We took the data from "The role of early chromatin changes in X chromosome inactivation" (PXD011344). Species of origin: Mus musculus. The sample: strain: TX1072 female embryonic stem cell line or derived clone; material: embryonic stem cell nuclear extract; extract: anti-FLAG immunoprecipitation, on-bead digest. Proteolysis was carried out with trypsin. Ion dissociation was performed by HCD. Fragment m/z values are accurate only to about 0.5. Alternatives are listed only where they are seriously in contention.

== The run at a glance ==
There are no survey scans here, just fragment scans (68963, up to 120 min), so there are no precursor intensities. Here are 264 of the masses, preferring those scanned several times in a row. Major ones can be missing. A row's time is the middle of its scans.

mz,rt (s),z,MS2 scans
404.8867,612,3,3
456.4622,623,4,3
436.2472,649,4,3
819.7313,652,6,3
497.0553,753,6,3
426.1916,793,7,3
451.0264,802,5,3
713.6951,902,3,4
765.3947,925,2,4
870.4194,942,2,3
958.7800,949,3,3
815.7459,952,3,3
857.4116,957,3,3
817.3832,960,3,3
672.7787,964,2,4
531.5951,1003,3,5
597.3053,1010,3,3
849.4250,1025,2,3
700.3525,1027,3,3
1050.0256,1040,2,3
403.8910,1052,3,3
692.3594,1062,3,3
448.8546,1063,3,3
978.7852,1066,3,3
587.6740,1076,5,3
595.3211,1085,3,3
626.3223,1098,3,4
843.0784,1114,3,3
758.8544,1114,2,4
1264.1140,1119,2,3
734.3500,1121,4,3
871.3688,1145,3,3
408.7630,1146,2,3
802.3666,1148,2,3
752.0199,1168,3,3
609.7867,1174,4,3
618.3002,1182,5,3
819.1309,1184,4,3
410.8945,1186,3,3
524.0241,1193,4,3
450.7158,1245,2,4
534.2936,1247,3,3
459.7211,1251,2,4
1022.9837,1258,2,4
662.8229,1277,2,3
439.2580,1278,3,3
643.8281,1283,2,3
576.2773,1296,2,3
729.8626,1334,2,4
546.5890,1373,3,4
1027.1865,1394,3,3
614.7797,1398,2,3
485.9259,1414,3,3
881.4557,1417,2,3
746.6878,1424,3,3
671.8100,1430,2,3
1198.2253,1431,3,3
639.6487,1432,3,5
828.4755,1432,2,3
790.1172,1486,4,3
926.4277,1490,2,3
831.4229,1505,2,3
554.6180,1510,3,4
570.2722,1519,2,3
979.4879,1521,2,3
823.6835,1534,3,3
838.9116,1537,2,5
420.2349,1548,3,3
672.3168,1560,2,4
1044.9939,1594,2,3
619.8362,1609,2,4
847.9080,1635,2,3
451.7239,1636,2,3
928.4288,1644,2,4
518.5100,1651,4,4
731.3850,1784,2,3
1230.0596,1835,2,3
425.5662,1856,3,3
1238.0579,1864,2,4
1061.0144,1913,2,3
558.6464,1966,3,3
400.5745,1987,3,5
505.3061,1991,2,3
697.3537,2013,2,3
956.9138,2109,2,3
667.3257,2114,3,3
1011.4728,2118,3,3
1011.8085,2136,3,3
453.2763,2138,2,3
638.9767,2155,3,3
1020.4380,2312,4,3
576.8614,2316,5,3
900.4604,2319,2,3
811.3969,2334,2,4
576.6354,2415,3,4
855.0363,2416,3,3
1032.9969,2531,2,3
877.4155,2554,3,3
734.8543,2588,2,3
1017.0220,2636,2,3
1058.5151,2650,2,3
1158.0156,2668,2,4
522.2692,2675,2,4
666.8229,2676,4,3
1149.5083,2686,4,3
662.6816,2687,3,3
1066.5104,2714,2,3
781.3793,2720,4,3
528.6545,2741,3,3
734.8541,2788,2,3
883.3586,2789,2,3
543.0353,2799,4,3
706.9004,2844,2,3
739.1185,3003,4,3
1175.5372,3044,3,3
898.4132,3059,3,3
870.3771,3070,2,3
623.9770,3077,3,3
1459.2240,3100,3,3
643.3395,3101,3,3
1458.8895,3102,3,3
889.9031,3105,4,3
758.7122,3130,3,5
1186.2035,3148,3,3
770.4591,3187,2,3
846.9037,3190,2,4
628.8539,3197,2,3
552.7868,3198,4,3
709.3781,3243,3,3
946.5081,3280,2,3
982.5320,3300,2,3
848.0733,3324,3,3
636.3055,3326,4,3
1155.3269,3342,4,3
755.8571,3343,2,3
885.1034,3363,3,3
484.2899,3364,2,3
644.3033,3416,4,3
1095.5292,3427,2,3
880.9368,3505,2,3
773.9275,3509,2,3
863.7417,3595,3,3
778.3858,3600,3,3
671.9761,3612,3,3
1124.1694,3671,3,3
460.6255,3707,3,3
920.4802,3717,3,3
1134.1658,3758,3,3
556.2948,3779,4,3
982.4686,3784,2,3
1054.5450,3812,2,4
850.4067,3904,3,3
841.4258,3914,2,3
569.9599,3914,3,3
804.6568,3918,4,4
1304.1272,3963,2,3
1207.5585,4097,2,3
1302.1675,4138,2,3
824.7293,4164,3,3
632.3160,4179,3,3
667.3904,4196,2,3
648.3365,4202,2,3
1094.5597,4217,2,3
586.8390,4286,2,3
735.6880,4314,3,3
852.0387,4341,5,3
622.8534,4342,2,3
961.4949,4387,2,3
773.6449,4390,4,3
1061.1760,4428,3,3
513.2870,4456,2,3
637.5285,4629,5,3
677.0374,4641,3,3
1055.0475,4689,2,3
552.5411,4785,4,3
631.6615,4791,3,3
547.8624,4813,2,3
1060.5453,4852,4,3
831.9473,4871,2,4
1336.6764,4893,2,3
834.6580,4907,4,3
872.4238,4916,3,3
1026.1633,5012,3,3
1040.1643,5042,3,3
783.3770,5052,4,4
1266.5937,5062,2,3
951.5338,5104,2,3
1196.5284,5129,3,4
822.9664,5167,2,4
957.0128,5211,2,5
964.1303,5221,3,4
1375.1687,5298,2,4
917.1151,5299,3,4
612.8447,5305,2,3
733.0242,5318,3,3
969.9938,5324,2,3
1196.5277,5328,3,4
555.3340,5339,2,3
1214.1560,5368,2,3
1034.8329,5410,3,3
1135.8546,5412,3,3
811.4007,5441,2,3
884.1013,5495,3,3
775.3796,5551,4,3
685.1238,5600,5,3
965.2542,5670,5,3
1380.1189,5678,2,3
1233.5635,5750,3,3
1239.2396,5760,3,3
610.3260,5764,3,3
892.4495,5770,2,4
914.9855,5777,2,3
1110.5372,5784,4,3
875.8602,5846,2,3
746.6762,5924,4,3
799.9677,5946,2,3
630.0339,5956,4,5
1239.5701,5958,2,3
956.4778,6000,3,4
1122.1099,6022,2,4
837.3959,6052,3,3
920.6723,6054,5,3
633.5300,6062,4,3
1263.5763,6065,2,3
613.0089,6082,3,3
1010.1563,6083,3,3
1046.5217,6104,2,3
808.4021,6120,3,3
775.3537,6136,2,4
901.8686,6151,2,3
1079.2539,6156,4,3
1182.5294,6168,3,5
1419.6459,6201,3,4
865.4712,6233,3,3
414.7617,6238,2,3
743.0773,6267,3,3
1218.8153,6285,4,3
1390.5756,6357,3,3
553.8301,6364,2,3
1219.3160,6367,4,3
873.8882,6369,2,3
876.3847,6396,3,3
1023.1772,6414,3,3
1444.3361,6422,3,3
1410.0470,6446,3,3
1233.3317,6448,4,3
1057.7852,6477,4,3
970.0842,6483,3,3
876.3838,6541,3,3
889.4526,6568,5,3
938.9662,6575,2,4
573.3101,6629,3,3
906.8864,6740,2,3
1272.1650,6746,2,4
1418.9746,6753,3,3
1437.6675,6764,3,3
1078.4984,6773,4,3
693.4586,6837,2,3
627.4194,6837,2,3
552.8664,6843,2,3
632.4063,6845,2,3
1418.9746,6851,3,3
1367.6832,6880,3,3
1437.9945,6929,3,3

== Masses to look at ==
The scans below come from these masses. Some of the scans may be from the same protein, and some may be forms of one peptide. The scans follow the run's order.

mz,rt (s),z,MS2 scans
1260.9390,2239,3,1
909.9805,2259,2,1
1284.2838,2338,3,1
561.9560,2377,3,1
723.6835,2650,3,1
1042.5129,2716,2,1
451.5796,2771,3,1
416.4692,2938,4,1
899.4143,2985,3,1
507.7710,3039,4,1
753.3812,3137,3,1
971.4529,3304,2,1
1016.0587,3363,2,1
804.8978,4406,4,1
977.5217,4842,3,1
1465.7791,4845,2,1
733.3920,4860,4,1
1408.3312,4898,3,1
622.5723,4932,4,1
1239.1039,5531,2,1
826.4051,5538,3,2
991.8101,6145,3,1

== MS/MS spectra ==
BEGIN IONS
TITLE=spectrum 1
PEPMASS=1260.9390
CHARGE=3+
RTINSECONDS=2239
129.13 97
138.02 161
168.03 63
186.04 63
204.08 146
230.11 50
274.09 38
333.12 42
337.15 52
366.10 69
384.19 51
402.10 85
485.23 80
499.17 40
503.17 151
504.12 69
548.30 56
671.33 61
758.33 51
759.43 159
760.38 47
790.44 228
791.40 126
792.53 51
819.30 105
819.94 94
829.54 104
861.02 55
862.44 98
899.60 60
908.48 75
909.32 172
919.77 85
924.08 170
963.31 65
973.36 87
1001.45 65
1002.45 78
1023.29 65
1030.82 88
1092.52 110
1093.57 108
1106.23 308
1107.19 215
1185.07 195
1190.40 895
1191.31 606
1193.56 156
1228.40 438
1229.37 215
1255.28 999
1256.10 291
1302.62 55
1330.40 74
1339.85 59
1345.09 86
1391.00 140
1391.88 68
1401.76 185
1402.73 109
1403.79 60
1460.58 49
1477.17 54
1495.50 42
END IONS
Candidate peptides:
* TKGDTPASAGDTLSVPAPAVQHEDTIKTECPNTNEGK via the M+1 peak | probable, 85%
* TKGDTPASAGDTLSVPAPAVQ[+0.9840]HEDTIKTECPNTNEGK | outside chance, 5%
Deamidation and a 13C precursor both add about 1 Da.
Explained peaks, assuming the first:
129.13: y1-H2O
204.08: y2
230.11: b2
333.12: y3
384.19: b4-H2O
402.10: b4
485.23: b5-H2O
503.17: b5
504.12: b5 isotope
548.30: y5
671.33: b7
758.33: b8
759.43: y7
760.38: y7 isotope
829.54: b9
862.44: y8
908.48: y16++
1001.45: b11
1092.52: y10
1106.23: y20++
1190.40: y22++
1302.62: b14
1339.85: y25++
1345.09: b27++
1401.76: b15
1402.73: b15 isotope

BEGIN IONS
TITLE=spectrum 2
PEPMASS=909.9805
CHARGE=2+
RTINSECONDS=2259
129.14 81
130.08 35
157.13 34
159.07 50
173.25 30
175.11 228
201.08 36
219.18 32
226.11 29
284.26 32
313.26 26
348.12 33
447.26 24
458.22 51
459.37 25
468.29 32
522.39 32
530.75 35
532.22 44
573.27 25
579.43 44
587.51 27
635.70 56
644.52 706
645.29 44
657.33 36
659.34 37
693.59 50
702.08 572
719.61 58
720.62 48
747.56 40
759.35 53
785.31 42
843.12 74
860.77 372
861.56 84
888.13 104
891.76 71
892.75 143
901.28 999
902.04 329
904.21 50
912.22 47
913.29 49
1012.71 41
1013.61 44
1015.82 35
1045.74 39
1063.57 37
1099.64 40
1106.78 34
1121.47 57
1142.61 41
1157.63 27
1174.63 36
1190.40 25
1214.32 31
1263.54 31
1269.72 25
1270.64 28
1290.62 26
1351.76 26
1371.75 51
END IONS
Candidate peptides:
* LSTDDLNSLIAHAHRR | secure, 99%
Explained peaks:
157.13: y1-H2O
173.25: a2
175.11: y1
201.08: b2
284.26: b3-H2O
313.26: y2-H2O
468.29: y3
532.22: b5
644.52: y11++
659.34: y5-NH3
702.08: y12++
747.56: y6
759.35: b7
860.77: y7
901.28: p-H2O++
1157.63: y10-NH3
1174.63: y10
1263.54: b12-NH3
1269.72: y11-H2O
1270.64: y11-NH3
1351.76: b13

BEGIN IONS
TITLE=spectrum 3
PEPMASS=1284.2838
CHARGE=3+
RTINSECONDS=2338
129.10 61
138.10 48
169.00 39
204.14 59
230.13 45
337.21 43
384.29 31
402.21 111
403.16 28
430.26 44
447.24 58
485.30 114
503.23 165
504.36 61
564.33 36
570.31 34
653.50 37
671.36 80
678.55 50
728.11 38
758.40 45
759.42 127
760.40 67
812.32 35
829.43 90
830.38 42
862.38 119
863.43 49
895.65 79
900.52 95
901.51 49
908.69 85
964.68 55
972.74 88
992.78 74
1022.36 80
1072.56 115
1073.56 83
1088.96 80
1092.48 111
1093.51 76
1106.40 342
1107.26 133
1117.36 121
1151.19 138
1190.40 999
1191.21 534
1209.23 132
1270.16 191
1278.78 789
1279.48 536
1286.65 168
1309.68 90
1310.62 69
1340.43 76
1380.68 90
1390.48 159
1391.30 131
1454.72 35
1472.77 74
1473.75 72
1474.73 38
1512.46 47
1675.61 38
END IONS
Candidate peptides:
* TKGDTPASAAGDTLSVPAPAVQHEDTIKTECPNTNEGK | secure, 99%
Explained peaks:
129.10: y1-H2O
204.14: y2
230.13: b2
384.29: b4-H2O
402.21: b4
403.16: b4 isotope
430.26: y4-NH3
447.24: y4
485.30: b5-H2O
503.23: b5
504.36: b5 isotope
653.50: b7-H2O
671.36: b7
758.40: b8
759.42: y7
760.40: y7 isotope
812.32: b9-NH3
829.43: b9
830.38: b9 isotope
862.38: y8
863.43: y8 isotope
900.52: b10
901.51: b10 isotope
908.69: y16++
972.74: y17++
1072.56: b12
1073.56: b12 isotope
1092.48: y10
1093.51: y10 isotope
1106.40: y20++
1190.40: y22++
1209.23: b25++
1286.65: b14
1380.68: b28++
1390.48: y26++
1454.72: b16-H2O
1472.77: b16
1473.75: b16 isotope

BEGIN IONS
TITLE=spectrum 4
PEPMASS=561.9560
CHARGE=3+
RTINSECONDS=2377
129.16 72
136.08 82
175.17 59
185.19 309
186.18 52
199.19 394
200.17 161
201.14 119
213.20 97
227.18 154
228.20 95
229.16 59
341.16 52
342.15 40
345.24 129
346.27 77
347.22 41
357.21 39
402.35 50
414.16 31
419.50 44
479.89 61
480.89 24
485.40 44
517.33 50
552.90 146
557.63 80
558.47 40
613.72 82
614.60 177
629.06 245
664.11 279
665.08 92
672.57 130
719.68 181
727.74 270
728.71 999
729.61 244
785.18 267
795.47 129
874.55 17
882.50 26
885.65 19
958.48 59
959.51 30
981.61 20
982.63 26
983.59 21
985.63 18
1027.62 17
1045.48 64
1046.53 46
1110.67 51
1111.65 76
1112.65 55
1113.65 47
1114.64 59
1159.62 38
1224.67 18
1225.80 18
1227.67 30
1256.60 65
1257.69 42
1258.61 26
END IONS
Candidate peptides:
* INDNLSTVNEGVSPPK | secure, 98%
Explained peaks:
129.16: y1-H2O
227.18: y2-NH3
341.16: y3
357.21: y7++
414.16: y8++
614.60: y12++
629.06: b12++
672.57: b13++
728.71: y14++
1027.62: y10
1114.64: y11
1227.67: y12
1256.60: b12
1257.69: b12 isotope

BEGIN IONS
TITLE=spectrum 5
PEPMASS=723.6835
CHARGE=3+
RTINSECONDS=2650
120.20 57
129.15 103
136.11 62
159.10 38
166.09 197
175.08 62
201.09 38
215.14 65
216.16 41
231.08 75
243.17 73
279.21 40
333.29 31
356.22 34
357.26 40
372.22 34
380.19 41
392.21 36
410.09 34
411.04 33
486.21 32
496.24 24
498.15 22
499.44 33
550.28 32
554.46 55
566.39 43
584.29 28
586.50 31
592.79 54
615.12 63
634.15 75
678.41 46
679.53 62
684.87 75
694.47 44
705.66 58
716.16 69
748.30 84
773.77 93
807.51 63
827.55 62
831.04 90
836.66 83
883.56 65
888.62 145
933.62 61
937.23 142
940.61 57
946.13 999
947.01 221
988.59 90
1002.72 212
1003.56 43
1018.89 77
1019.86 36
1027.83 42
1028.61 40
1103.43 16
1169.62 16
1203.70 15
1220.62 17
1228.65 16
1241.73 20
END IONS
Candidate peptides:
* ARKPIKYLEESDDDDDLF | secure, 99%
Explained peaks:
120.20: immonium F
136.11: immonium Y
166.09: y1
279.21: y2
356.22: b3
550.28: b9++
566.39: b5
615.12: b10++
694.47: b6
716.16: b12++
773.77: b13++
831.04: b14++
888.62: b15++
937.23: b16-H2O++
946.13: b16++
1002.72: b17++
1228.65: b10

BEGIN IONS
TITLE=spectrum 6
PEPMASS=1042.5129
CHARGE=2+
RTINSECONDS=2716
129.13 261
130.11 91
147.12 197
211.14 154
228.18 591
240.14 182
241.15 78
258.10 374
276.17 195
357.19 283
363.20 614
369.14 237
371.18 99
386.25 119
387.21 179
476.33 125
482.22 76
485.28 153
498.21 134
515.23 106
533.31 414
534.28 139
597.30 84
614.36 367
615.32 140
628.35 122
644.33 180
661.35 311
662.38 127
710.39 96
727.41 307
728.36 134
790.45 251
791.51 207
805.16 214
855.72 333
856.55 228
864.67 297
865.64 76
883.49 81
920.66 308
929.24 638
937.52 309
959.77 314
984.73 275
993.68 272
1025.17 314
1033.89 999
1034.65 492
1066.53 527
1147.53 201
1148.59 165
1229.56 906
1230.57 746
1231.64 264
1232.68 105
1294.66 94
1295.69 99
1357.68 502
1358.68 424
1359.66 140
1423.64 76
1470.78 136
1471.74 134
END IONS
Candidate peptides:
* VQEQELKYEFEQGLSEK | secure, 99%
Explained peaks:
129.13: y1-H2O
147.12: y1
211.14: b2-NH3
228.18: b2
276.17: y2
357.19: b3
363.20: y3
476.33: y4
485.28: b4
515.23: y5-H2O
533.31: y5
534.28: y5 isotope
597.30: b5-NH3
614.36: b5
644.33: y6-NH3
661.35: y6
662.38: y6 isotope
710.39: b6-NH3
727.41: b6
728.36: b6 isotope
790.45: y7
864.67: y14++
929.24: y15++
937.52: y8
1033.89: p-H2O++
1066.53: y9
1147.53: b9
1148.59: b9 isotope
1229.56: y10
1230.57: y10 isotope
1294.66: b10
1357.68: y11
1358.68: y11 isotope
1423.64: b11
1470.78: y12
1471.74: y12 isotope

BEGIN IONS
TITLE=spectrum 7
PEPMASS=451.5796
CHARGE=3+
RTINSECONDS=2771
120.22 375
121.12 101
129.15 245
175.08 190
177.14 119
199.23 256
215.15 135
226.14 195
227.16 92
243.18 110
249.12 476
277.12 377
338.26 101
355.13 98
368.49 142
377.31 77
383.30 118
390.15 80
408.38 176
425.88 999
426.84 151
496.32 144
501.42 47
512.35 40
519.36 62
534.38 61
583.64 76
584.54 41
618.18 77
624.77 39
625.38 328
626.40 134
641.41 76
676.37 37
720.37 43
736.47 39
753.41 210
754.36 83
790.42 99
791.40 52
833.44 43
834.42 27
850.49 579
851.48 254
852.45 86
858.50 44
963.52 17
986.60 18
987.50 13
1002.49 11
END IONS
Candidate peptides:
* FEIIPQELHAR | probable, 90%
Explained peaks:
120.22: immonium F
175.08: y1
249.12: a2
277.12: b2
377.31: y6++
383.30: y3
390.15: b3
425.88: y7++
496.32: y4
625.38: y5
626.40: y5 isotope
736.47: y6-NH3
753.41: y6
754.36: y6 isotope
833.44: y7-NH3
834.42: y7-NH3 isotope
850.49: y7
851.48: y7 isotope
963.52: y8

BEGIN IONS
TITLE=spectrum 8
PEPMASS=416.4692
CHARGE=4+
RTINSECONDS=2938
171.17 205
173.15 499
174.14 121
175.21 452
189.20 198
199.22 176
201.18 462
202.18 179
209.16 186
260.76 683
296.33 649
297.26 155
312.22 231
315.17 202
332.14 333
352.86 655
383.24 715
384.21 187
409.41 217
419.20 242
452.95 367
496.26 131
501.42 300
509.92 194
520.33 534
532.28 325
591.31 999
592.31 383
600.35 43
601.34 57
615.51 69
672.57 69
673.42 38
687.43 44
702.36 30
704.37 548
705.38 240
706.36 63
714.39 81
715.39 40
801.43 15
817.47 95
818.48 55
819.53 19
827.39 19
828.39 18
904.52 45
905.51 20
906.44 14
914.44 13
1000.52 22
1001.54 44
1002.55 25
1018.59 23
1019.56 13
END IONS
Against scan 2, this peptide measures about 156.10 Da lighter. Shared peaks include that scan's b2, b5 and y1. Moved by the same mass: that scan's y3 to 312.22 (y2 here), y6 to 591.31 (y5 here), y7 to 704.37 (y6 here), y10 to 1018.59 (y9 here).
Candidate peptides:
* LSTDDLNSLIAHAHR | secure, 99%
Explained peaks:
173.15: a2
175.21: y1
201.18: b2
209.16: b4++
260.76: y4++
296.33: y5++
312.22: y2
352.86: y6++
383.24: y3
384.21: y3 isotope
409.41: y7++
452.95: y8++
509.92: y9++
520.33: y4
532.28: b5
591.31: y5
592.31: y5 isotope
672.57: y12-H2O++
687.43: y6-NH3
704.37: y6
705.38: y6 isotope
817.47: y7
818.48: y7 isotope
904.52: y8
905.51: y8 isotope
1000.52: y9-H2O
1001.54: y9-NH3
1002.55: y9-NH3 isotope
1018.59: y9
1019.56: y9 isotope

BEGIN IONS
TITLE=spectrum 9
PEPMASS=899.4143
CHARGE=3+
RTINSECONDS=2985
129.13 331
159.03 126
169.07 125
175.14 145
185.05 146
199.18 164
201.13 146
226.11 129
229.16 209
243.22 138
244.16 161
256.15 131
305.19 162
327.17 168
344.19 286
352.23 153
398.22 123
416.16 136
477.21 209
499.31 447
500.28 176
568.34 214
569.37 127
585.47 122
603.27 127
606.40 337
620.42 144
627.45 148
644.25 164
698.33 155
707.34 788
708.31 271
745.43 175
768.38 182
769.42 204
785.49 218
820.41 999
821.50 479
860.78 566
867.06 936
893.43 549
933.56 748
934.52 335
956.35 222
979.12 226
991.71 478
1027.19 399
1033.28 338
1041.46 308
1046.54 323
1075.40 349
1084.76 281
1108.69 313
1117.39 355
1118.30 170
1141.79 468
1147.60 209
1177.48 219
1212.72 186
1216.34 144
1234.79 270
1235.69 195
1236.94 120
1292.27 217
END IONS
Candidate peptides:
* LDDANDAGSRNSTECTLILTEGDSAK | secure, 99%
Explained peaks:
129.13: y1-H2O
201.13: a2 or y2-NH3
229.16: b2
305.19: y3
344.19: b3
477.21: y5
606.40: y6
644.25: b6
698.33: b7-NH3
707.34: y7
708.31: y7 isotope
820.41: y8
821.50: y8 isotope
893.43: p-H2O+++
933.56: y9
934.52: y9 isotope
991.71: y19++
1027.19: y20++
1046.54: y10
1084.76: y21++
1141.79: y22++
1147.60: y11
1177.48: y23++
1234.79: y24++
1292.27: y25++

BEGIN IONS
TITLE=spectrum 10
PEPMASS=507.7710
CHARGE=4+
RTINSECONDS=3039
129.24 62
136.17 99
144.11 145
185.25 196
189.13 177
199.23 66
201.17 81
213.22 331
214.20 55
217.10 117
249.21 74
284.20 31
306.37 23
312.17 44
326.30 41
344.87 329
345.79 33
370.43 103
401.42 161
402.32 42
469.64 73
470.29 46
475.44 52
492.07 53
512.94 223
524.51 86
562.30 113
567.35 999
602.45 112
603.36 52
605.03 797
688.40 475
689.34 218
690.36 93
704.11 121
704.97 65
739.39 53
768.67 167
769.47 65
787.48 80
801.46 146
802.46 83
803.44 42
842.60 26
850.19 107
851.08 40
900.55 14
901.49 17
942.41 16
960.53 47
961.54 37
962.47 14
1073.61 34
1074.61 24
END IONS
Candidate peptides:
* M[+15.9949]VVFFPPKELSSGTFGLR | uncertain, 40%
Explained peaks:
344.87: y3
512.94: y14+++
768.67: y14++
1073.61: b9-H2O
1074.61: b9-H2O isotope

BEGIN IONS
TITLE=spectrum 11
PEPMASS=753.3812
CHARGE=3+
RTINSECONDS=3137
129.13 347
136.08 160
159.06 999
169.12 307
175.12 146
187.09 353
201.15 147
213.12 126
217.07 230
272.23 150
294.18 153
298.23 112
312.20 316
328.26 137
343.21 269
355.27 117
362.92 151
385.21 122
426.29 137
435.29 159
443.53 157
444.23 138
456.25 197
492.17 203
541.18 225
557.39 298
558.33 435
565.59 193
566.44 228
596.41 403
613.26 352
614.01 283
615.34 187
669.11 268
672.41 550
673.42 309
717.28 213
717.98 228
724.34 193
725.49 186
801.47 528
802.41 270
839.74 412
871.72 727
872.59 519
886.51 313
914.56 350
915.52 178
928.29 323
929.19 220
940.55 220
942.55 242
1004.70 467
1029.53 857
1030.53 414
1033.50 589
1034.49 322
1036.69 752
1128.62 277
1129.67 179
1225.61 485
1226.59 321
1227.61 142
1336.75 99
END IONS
Candidate peptides:
* KAKGEEQDFPVDLEDTIAPR | secure, 99%
Explained peaks:
175.12: y1
272.23: y2
328.26: b3
343.21: y3
385.21: b4
456.25: y4
557.39: y5
613.26: y11++
615.34: b11++ or a6
672.41: y6
673.42: y6 isotope
801.47: y7
802.41: y7 isotope
886.51: b8
914.56: y8
915.52: y8 isotope
1029.53: y9
1030.53: y9 isotope
1033.50: b9
1034.49: b9 isotope
1128.62: y10
1129.67: y10 isotope
1225.61: y11
1226.59: y11 isotope

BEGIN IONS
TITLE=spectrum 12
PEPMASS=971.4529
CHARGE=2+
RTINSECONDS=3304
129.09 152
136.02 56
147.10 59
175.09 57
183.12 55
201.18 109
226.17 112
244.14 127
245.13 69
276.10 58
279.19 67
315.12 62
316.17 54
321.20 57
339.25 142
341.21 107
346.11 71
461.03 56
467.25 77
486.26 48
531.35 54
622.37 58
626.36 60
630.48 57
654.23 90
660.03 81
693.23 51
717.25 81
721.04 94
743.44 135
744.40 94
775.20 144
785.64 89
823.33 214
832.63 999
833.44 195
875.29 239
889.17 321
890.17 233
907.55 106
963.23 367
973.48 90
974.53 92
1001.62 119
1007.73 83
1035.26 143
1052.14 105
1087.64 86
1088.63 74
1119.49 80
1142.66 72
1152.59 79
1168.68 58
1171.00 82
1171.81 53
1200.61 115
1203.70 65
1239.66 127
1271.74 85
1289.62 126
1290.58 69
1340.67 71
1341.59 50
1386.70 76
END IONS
Against scan 5, the neutral mass is about 227.14 Da lighter. The peaks in common include that scan's y2. Shifted by that mass, divided by the ion's charge: scan 5's b5 to 339.25 (b3 here), b6 to 467.25 (b4 here), b10 to 1001.62 (b8 here), b13++ to 660.03 (b11++ here), b16++ to 832.63 (b14++ here).
Candidate peptides:
* KPIKYLEESDDDDDLF | secure, 99%
Explained peaks:
136.02: immonium Y
226.17: b2
279.19: y2
321.20: b3-H2O
339.25: b3
467.25: b4
630.48: b5
660.03: b11++
743.44: b6
832.63: b14++
889.17: b15++
907.55: y15++
1001.62: b8
1203.70: b10

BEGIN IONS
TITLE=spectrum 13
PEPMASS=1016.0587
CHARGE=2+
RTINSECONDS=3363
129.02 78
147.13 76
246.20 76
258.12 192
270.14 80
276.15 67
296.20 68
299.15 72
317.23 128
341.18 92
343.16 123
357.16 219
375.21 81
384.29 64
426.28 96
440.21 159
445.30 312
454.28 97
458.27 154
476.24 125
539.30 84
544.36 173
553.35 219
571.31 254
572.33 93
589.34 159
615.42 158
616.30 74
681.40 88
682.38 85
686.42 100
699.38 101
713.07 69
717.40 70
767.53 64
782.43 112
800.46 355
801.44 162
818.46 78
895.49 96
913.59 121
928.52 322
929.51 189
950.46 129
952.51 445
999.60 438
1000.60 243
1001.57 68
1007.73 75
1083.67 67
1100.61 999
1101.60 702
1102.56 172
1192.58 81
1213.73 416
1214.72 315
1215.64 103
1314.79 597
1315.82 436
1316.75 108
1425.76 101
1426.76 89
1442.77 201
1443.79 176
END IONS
Candidate peptides:
* TSSVTLQTITAQNAAVQAVK | secure, 99%
Explained peaks:
129.02: y1-H2O
147.13: y1
246.20: y2
258.12: b3-H2O
276.15: b3
299.15: y3-H2O
317.23: y3
357.16: b4-H2O
375.21: b4
445.30: y4
458.27: b5-H2O
476.24: b5
544.36: y5
571.31: b6-H2O
572.33: b6-H2O isotope
589.34: b6
615.42: y6
616.30: y6 isotope
686.42: y7
699.38: b7-H2O
713.07: y14-H2O++
717.40: b7
782.43: y8-H2O
800.46: y8
818.46: b8
913.59: b9-H2O
928.52: y9
929.51: y9 isotope
999.60: y10
1000.60: y10 isotope
1083.67: y11-NH3
1100.61: y11
1101.60: y11 isotope
1213.73: y12
1214.72: y12 isotope
1314.79: y13
1315.82: y13 isotope
1425.76: y14-NH3
1426.76: y14-NH3 isotope
1442.77: y14
1443.79: y14 isotope

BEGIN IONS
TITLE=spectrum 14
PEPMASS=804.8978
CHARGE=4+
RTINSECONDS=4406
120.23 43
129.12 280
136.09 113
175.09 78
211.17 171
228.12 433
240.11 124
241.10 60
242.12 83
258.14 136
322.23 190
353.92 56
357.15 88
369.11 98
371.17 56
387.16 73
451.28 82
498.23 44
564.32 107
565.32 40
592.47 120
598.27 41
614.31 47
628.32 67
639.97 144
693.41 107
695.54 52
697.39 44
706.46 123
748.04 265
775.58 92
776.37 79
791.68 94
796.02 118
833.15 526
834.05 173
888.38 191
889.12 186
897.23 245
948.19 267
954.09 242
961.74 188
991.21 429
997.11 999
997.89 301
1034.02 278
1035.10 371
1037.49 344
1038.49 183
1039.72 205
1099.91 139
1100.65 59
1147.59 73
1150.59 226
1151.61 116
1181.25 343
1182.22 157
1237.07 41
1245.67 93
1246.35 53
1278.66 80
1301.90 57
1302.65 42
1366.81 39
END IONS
Candidate peptides:
* VQEQELKYEFEQGLSEKLSEQELEFR via the M+1 peak | favoured, 70%
* VQEQELKYEFEQ[+0.9840]GLSEKLSEQELEFR | outside chance, 15%
Deamidation and a 13C precursor both add about 1 Da.
Explained peaks, assuming the first:
120.23: immonium F
136.09: immonium Y
175.09: y1
211.17: b2-NH3
228.12: b2
322.23: y2
357.15: b3
451.28: y3
564.32: y4
565.32: y4 isotope
614.31: b5
639.97: y10++
693.41: y5
748.04: y12++
833.15: y14++
897.23: y15++
954.09: y23+++
961.74: y16++
997.11: y24+++
1035.10: y17++
1037.49: y8
1038.49: y8 isotope
1039.72: y25+++
1099.91: y18++
1147.59: b9
1150.59: y9
1151.61: y9 isotope
1181.25: y19++
1278.66: y10
1301.90: y21++

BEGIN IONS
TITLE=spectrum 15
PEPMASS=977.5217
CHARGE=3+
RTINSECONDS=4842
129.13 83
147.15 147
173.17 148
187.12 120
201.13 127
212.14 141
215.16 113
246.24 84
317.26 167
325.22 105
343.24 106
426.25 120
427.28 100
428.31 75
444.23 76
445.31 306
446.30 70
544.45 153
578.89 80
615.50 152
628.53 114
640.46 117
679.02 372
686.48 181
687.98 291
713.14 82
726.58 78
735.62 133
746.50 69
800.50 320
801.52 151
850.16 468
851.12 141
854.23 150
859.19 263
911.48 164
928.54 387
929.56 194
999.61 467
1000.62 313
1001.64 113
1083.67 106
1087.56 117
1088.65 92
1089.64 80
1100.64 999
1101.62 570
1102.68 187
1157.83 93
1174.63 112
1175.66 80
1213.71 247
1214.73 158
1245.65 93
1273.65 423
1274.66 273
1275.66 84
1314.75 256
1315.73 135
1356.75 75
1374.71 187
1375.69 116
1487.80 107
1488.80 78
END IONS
Candidate peptides:
* SLEDALNRTSSVTLQTITAQNAAVQAVK via the M+1 peak | favoured, 65%
* SLEDALNRTSSVTLQ[+0.9840]TITAQNAAVQAVK | outside chance, 10%
* SLEDALNRTSSVTLQTITAQN[+0.9840]AAVQAVK | outside chance, 5%
* SLEDALNRTSSVTLQTITAQ[+0.9840]NAAVQAVK | outside chance, 5%
Explained peaks, assuming the first:
129.13: y1-H2O
147.15: y1
173.17: a2
201.13: b2
246.24: y2
317.26: y3
445.31: y4
446.30: y4 isotope
544.45: y5 or b10++
615.50: y6
686.48: y7
687.98: b13++
713.14: y14-H2O++
735.62: b14-H2O++
800.50: y8
801.52: y8 isotope
850.16: b16-H2O++
859.19: b16++
911.48: y9-NH3
928.54: y9
929.56: y9 isotope
999.61: y10
1083.67: y11-NH3
1087.56: b10
1088.65: b10 isotope
1100.64: y11
1101.62: y11 isotope
1174.63: b11
1175.66: b11 isotope
1213.71: y12
1214.73: y12 isotope
1245.65: a12
1273.65: b12
1274.66: b12 isotope
1314.75: y13
1315.73: y13 isotope
1374.71: b13
1375.69: b13 isotope
1487.80: b14
1488.80: b14 isotope

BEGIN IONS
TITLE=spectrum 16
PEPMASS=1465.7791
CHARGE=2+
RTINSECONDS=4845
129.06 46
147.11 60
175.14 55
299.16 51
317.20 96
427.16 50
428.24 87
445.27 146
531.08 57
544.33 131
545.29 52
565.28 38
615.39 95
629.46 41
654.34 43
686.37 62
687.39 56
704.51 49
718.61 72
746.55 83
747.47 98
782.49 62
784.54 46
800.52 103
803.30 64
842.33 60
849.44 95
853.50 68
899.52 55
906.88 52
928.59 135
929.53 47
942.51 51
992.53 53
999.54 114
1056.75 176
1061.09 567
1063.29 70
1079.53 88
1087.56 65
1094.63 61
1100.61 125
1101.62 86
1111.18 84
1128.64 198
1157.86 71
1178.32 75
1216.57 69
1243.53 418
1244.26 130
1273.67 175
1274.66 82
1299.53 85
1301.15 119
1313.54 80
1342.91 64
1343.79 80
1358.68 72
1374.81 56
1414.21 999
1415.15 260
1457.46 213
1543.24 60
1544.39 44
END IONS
Compared with scan 13, this peptide measures about 899.44 Da heavier. Recurring here: scan 13's y3, y5, y6, y7, y8, y9, y10 and y11.
Candidate peptides:
* SLEDALNRTSSVTLQ[+0.9840]TITAQNAAVQAVK | favoured, 65%
* SLEDALNRTSSVTLQTITAQNAAVQAVK via the M+1 peak | outside chance, 25%
Deamidation and a 13C precursor both add about 1 Da.
Explained peaks, assuming the first:
129.06: y1-H2O
147.11: y1
299.16: y3-H2O
317.20: y3
427.16: b4-H2O
428.24: y4-NH3
445.27: y4 or b4
544.33: y5
545.29: y5 isotope
615.39: y6
629.46: b6
686.37: y7
782.49: y8-H2O
800.52: y8
899.52: b8
928.59: y9
929.53: y9 isotope
999.54: y10
1087.56: b10
1094.63: y21++
1100.61: y11
1101.62: y11 isotope
1243.53: y24++ or b24++
1273.67: b12
1274.66: b12 isotope
1301.15: y25++
1374.81: b13

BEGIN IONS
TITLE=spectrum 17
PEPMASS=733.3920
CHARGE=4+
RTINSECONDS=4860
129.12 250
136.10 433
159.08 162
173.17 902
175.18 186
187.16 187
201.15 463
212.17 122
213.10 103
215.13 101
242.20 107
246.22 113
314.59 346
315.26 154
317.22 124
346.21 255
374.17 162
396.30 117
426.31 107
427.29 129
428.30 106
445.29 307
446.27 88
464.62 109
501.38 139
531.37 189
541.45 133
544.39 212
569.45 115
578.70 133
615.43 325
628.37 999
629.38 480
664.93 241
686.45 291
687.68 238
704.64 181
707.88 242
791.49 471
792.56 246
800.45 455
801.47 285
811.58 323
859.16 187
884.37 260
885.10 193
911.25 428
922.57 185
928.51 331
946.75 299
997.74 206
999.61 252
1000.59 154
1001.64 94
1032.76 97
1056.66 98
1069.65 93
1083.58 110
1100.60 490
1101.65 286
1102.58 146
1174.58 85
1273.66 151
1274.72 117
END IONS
Compared with scan 13, this peptide measures about 899.44 Da heavier. The peaks in common include scan 13's y4, y5, y6, y7, y8, y9, y10 and y11.
Candidate peptides:
* SLEDALNRTSSVTLQ[+0.9840]TITAQNAAVQAVK | uncertain, 60%
* SLEDALNRTSSVTLQTITAQNAAVQAVK via the M+1 peak | outside chance, 20%
Deamidation and a 13C precursor both add about 1 Da.
Explained peaks, assuming the first:
129.12: y1-H2O
173.17: a2
201.15: b2
246.22: y2
317.22: y3
427.29: y4-H2O or b4-H2O
445.29: y4
446.27: y4 isotope
544.39: y5
615.43: y6
686.45: y7
800.45: y8
801.47: y8 isotope
911.25: y26+++
922.57: y18++
928.51: y9
999.61: y10
1083.58: y11-NH3
1100.60: y11
1101.65: y11 isotope
1174.58: b11
1273.66: b12
1274.72: b12 isotope

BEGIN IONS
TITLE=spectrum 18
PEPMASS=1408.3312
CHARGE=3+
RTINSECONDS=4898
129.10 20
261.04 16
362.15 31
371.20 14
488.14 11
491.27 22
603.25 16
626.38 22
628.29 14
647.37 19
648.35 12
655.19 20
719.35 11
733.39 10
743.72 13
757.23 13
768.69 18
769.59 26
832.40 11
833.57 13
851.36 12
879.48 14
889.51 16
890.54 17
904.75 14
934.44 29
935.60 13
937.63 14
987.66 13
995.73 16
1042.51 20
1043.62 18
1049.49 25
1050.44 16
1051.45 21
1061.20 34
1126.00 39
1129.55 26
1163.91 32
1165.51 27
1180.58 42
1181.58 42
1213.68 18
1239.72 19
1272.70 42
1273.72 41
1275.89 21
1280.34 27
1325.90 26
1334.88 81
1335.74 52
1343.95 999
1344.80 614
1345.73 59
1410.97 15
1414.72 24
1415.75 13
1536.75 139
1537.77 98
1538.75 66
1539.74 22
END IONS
Candidate peptides: no reliable match

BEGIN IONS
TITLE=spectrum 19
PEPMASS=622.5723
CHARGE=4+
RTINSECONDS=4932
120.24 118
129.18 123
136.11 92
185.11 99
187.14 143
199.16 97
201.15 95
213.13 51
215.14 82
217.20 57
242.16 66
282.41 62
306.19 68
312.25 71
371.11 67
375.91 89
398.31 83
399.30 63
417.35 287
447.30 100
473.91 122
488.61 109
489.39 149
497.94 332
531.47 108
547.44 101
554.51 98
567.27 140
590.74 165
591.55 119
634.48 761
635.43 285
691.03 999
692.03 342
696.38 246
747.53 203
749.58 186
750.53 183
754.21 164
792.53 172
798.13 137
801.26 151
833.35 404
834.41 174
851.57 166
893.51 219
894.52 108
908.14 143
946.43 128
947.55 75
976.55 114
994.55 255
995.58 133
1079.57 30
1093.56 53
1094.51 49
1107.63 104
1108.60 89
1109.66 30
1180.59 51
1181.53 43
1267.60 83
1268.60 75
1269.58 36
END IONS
Candidate peptides:
* LQRPPSVDTIISSFIHESSMSR | secure, 99%
Explained peaks:
120.24: immonium F
242.16: b2
398.31: b3
417.35: y7++ or y11-H2O+++
447.30: b8++
473.91: y8++
497.94: b9++
547.44: y9++
554.51: b10++
567.27: y5
590.74: y10++
634.48: y11++
691.03: y12++
696.38: y6
747.53: y13++
749.58: y20+++
798.13: y14++
833.35: y7
834.41: y7 isotope
893.51: b8
894.52: b8 isotope
946.43: y8
947.55: y8 isotope
976.55: b9-H2O
994.55: b9
995.58: b9 isotope
1079.57: a10
1093.56: y9
1107.63: b10
1108.60: b10 isotope
1180.59: y10
1181.53: y10 isotope
1267.60: y11
1268.60: y11 isotope

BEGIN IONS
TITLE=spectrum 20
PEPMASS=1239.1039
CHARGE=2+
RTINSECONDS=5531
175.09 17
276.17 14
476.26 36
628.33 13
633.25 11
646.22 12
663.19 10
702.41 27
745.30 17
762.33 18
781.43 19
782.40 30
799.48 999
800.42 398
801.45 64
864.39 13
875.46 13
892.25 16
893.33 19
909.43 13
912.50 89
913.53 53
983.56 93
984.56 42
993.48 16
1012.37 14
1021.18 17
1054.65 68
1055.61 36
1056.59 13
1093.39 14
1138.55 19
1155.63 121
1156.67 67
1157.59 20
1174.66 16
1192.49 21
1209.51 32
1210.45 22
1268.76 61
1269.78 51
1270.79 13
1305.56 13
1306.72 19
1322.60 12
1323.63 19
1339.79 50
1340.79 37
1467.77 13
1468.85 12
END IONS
Candidate peptides:
* VNCSDNEFTQALTAAIPPESLTR | secure, 99%
Explained peaks:
276.17: y2
476.26: y4
702.41: y6
745.30: b7-NH3
782.40: y7-NH3
799.48: y7
800.42: y7 isotope
912.50: y8
913.53: y8 isotope
983.56: y9
984.56: y9 isotope
1054.65: y10
1055.61: y10 isotope
1155.63: y11
1156.67: y11 isotope
1192.49: b11-NH3
1209.51: b11
1210.45: b11 isotope
1268.76: y12
1269.78: y12 isotope
1322.60: b12
1339.79: y13
1340.79: y13 isotope

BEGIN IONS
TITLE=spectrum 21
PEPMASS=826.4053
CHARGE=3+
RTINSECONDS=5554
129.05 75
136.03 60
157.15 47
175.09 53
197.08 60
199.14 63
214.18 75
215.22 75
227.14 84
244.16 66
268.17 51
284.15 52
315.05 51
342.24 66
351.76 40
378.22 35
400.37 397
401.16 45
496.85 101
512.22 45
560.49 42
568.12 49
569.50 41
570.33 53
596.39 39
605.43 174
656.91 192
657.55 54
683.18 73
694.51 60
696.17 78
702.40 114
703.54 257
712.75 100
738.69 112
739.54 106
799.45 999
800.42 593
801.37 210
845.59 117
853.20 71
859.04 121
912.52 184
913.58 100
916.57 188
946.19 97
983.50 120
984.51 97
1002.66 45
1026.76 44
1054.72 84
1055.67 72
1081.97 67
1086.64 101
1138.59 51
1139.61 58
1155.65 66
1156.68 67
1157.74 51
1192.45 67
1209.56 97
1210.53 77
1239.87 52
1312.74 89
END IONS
The same neutral mass as scan 20, in a different charge state and at about the same time. Recurring here: that scan's b11, y6, y7, y8, y9, y10 and y11.
Candidate peptides:
* VNCSDNEFTQALTAAIPPESLTR | secure, 99%
Explained peaks:
157.15: y1-H2O
175.09: y1
197.08: b2-NH3
214.18: b2
351.76: y6++
400.37: y7++
596.39: b11-H2O++
605.43: y5 or b11++
702.40: y6
703.54: b13-H2O++
712.75: b13++
799.45: y7
800.42: y7 isotope
912.52: y8
913.58: y8 isotope
983.50: y9
1054.72: y10
1155.65: y11
1192.45: b11-NH3
1209.56: b11
1210.53: b11 isotope

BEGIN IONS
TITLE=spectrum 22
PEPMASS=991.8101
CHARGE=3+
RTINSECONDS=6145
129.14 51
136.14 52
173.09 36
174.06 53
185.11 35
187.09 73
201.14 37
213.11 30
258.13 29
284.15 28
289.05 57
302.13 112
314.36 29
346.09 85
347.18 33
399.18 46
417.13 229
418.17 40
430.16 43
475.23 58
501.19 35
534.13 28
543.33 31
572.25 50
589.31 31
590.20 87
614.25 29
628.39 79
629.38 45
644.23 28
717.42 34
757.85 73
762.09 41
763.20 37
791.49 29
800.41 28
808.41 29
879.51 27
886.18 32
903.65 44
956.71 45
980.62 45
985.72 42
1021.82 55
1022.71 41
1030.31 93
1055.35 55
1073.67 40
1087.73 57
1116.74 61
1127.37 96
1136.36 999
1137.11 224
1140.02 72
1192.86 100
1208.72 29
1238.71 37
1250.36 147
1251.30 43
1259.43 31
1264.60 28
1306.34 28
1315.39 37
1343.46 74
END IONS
Candidate peptides:
* [+42.0106]-MDGEDIPDFSSLKEETAYWKELSLK | secure, 99%
Explained peaks:
129.14: y1-H2O
136.14: immonium Y
174.06: b1
289.05: b2
346.09: b3
475.23: b4
589.31: y5
590.20: b5
717.42: y6
800.41: b7
903.65: y7
956.71: y16++
1030.31: y17++
1087.73: y18++
1127.37: y19-H2O++
1136.36: y19++
1192.86: y20++
1238.71: y10
1250.36: y21++

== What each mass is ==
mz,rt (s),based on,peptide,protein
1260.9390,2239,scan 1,TKGDTPASAGDTLSVPAPAVQHEDTIKTECPNTNEGK via the M+1 peak,a variant or close relative of Immt
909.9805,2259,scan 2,LSTDDLNSLIAHAHRR,Immt
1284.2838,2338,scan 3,TKGDTPASAAGDTLSVPAPAVQHEDTIKTECPNTNEGK,a variant or close relative of Immt
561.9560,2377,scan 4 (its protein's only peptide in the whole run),INDNLSTVNEGVSPPK,St7 (rests on one peptide)
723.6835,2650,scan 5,ARKPIKYLEESDDDDDLF,Top2a
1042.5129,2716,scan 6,VQEQELKYEFEQGLSEK,Immt
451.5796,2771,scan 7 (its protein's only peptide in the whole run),FEIIPQELHAR,Togaram1 (rests on one peptide)
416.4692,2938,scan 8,LSTDDLNSLIAHAHR,Immt
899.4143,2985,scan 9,LDDANDAGSRNSTECTLILTEGDSAK,Top2a
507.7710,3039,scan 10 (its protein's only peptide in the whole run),M[+15.9949]VVFFPPKELSSGTFGLR (only a guess),"ARHGAP20 PH domain-containing protein (Q9D4E1), if the peptide is right (rests on one peptide)"
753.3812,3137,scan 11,KAKGEEQDFPVDLEDTIAPR,Top2a
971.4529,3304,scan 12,KPIKYLEESDDDDDLF,Top2a
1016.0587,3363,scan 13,TSSVTLQTITAQNAAVQAVK,Immt
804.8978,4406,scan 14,VQEQELKYEFEQGLSEKLSEQELEFR via the M+1 peak (uncertain),Immt
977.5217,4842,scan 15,SLEDALNRTSSVTLQTITAQNAAVQAVK via the M+1 peak (modification uncertain),Immt
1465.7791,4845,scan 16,SLEDALNRTSSVTLQ[+0.9840]TITAQNAAVQAVK (uncertain),Immt
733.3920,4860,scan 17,SLEDALNRTSSVTLQ[+0.9840]TITAQNAAVQAVK (uncertain),"Immt, if the peptide is right"
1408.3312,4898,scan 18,unknown,-
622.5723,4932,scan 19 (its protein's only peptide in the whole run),LQRPPSVDTIISSFIHESSMSR,Cspp1 (rests on one peptide)
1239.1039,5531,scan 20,VNCSDNEFTQALTAAIPPESLTR,Immt
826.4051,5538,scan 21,VNCSDNEFTQALTAAIPPESLTR,Immt
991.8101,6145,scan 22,[+42.0106]-MDGEDIPDFSSLKEETAYWKELSLK,Ndel1

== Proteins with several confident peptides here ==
- Scans 1, 2, 3, 6, 8, 13, 14, 15, 16, 20 and 21: 9 peptides of MICOS complex subunit Mic60 (Immt, Q8CAQ8) or of its close relatives. Scan 17 may belong here too.
- Scans 5, 9, 11 and 12: 4 peptides of DNA topoisomerase 2-alpha (Top2a, Q01320). These scans cover residues 440-465, 1486-1505 and 1511-1528 of its 1528 residues.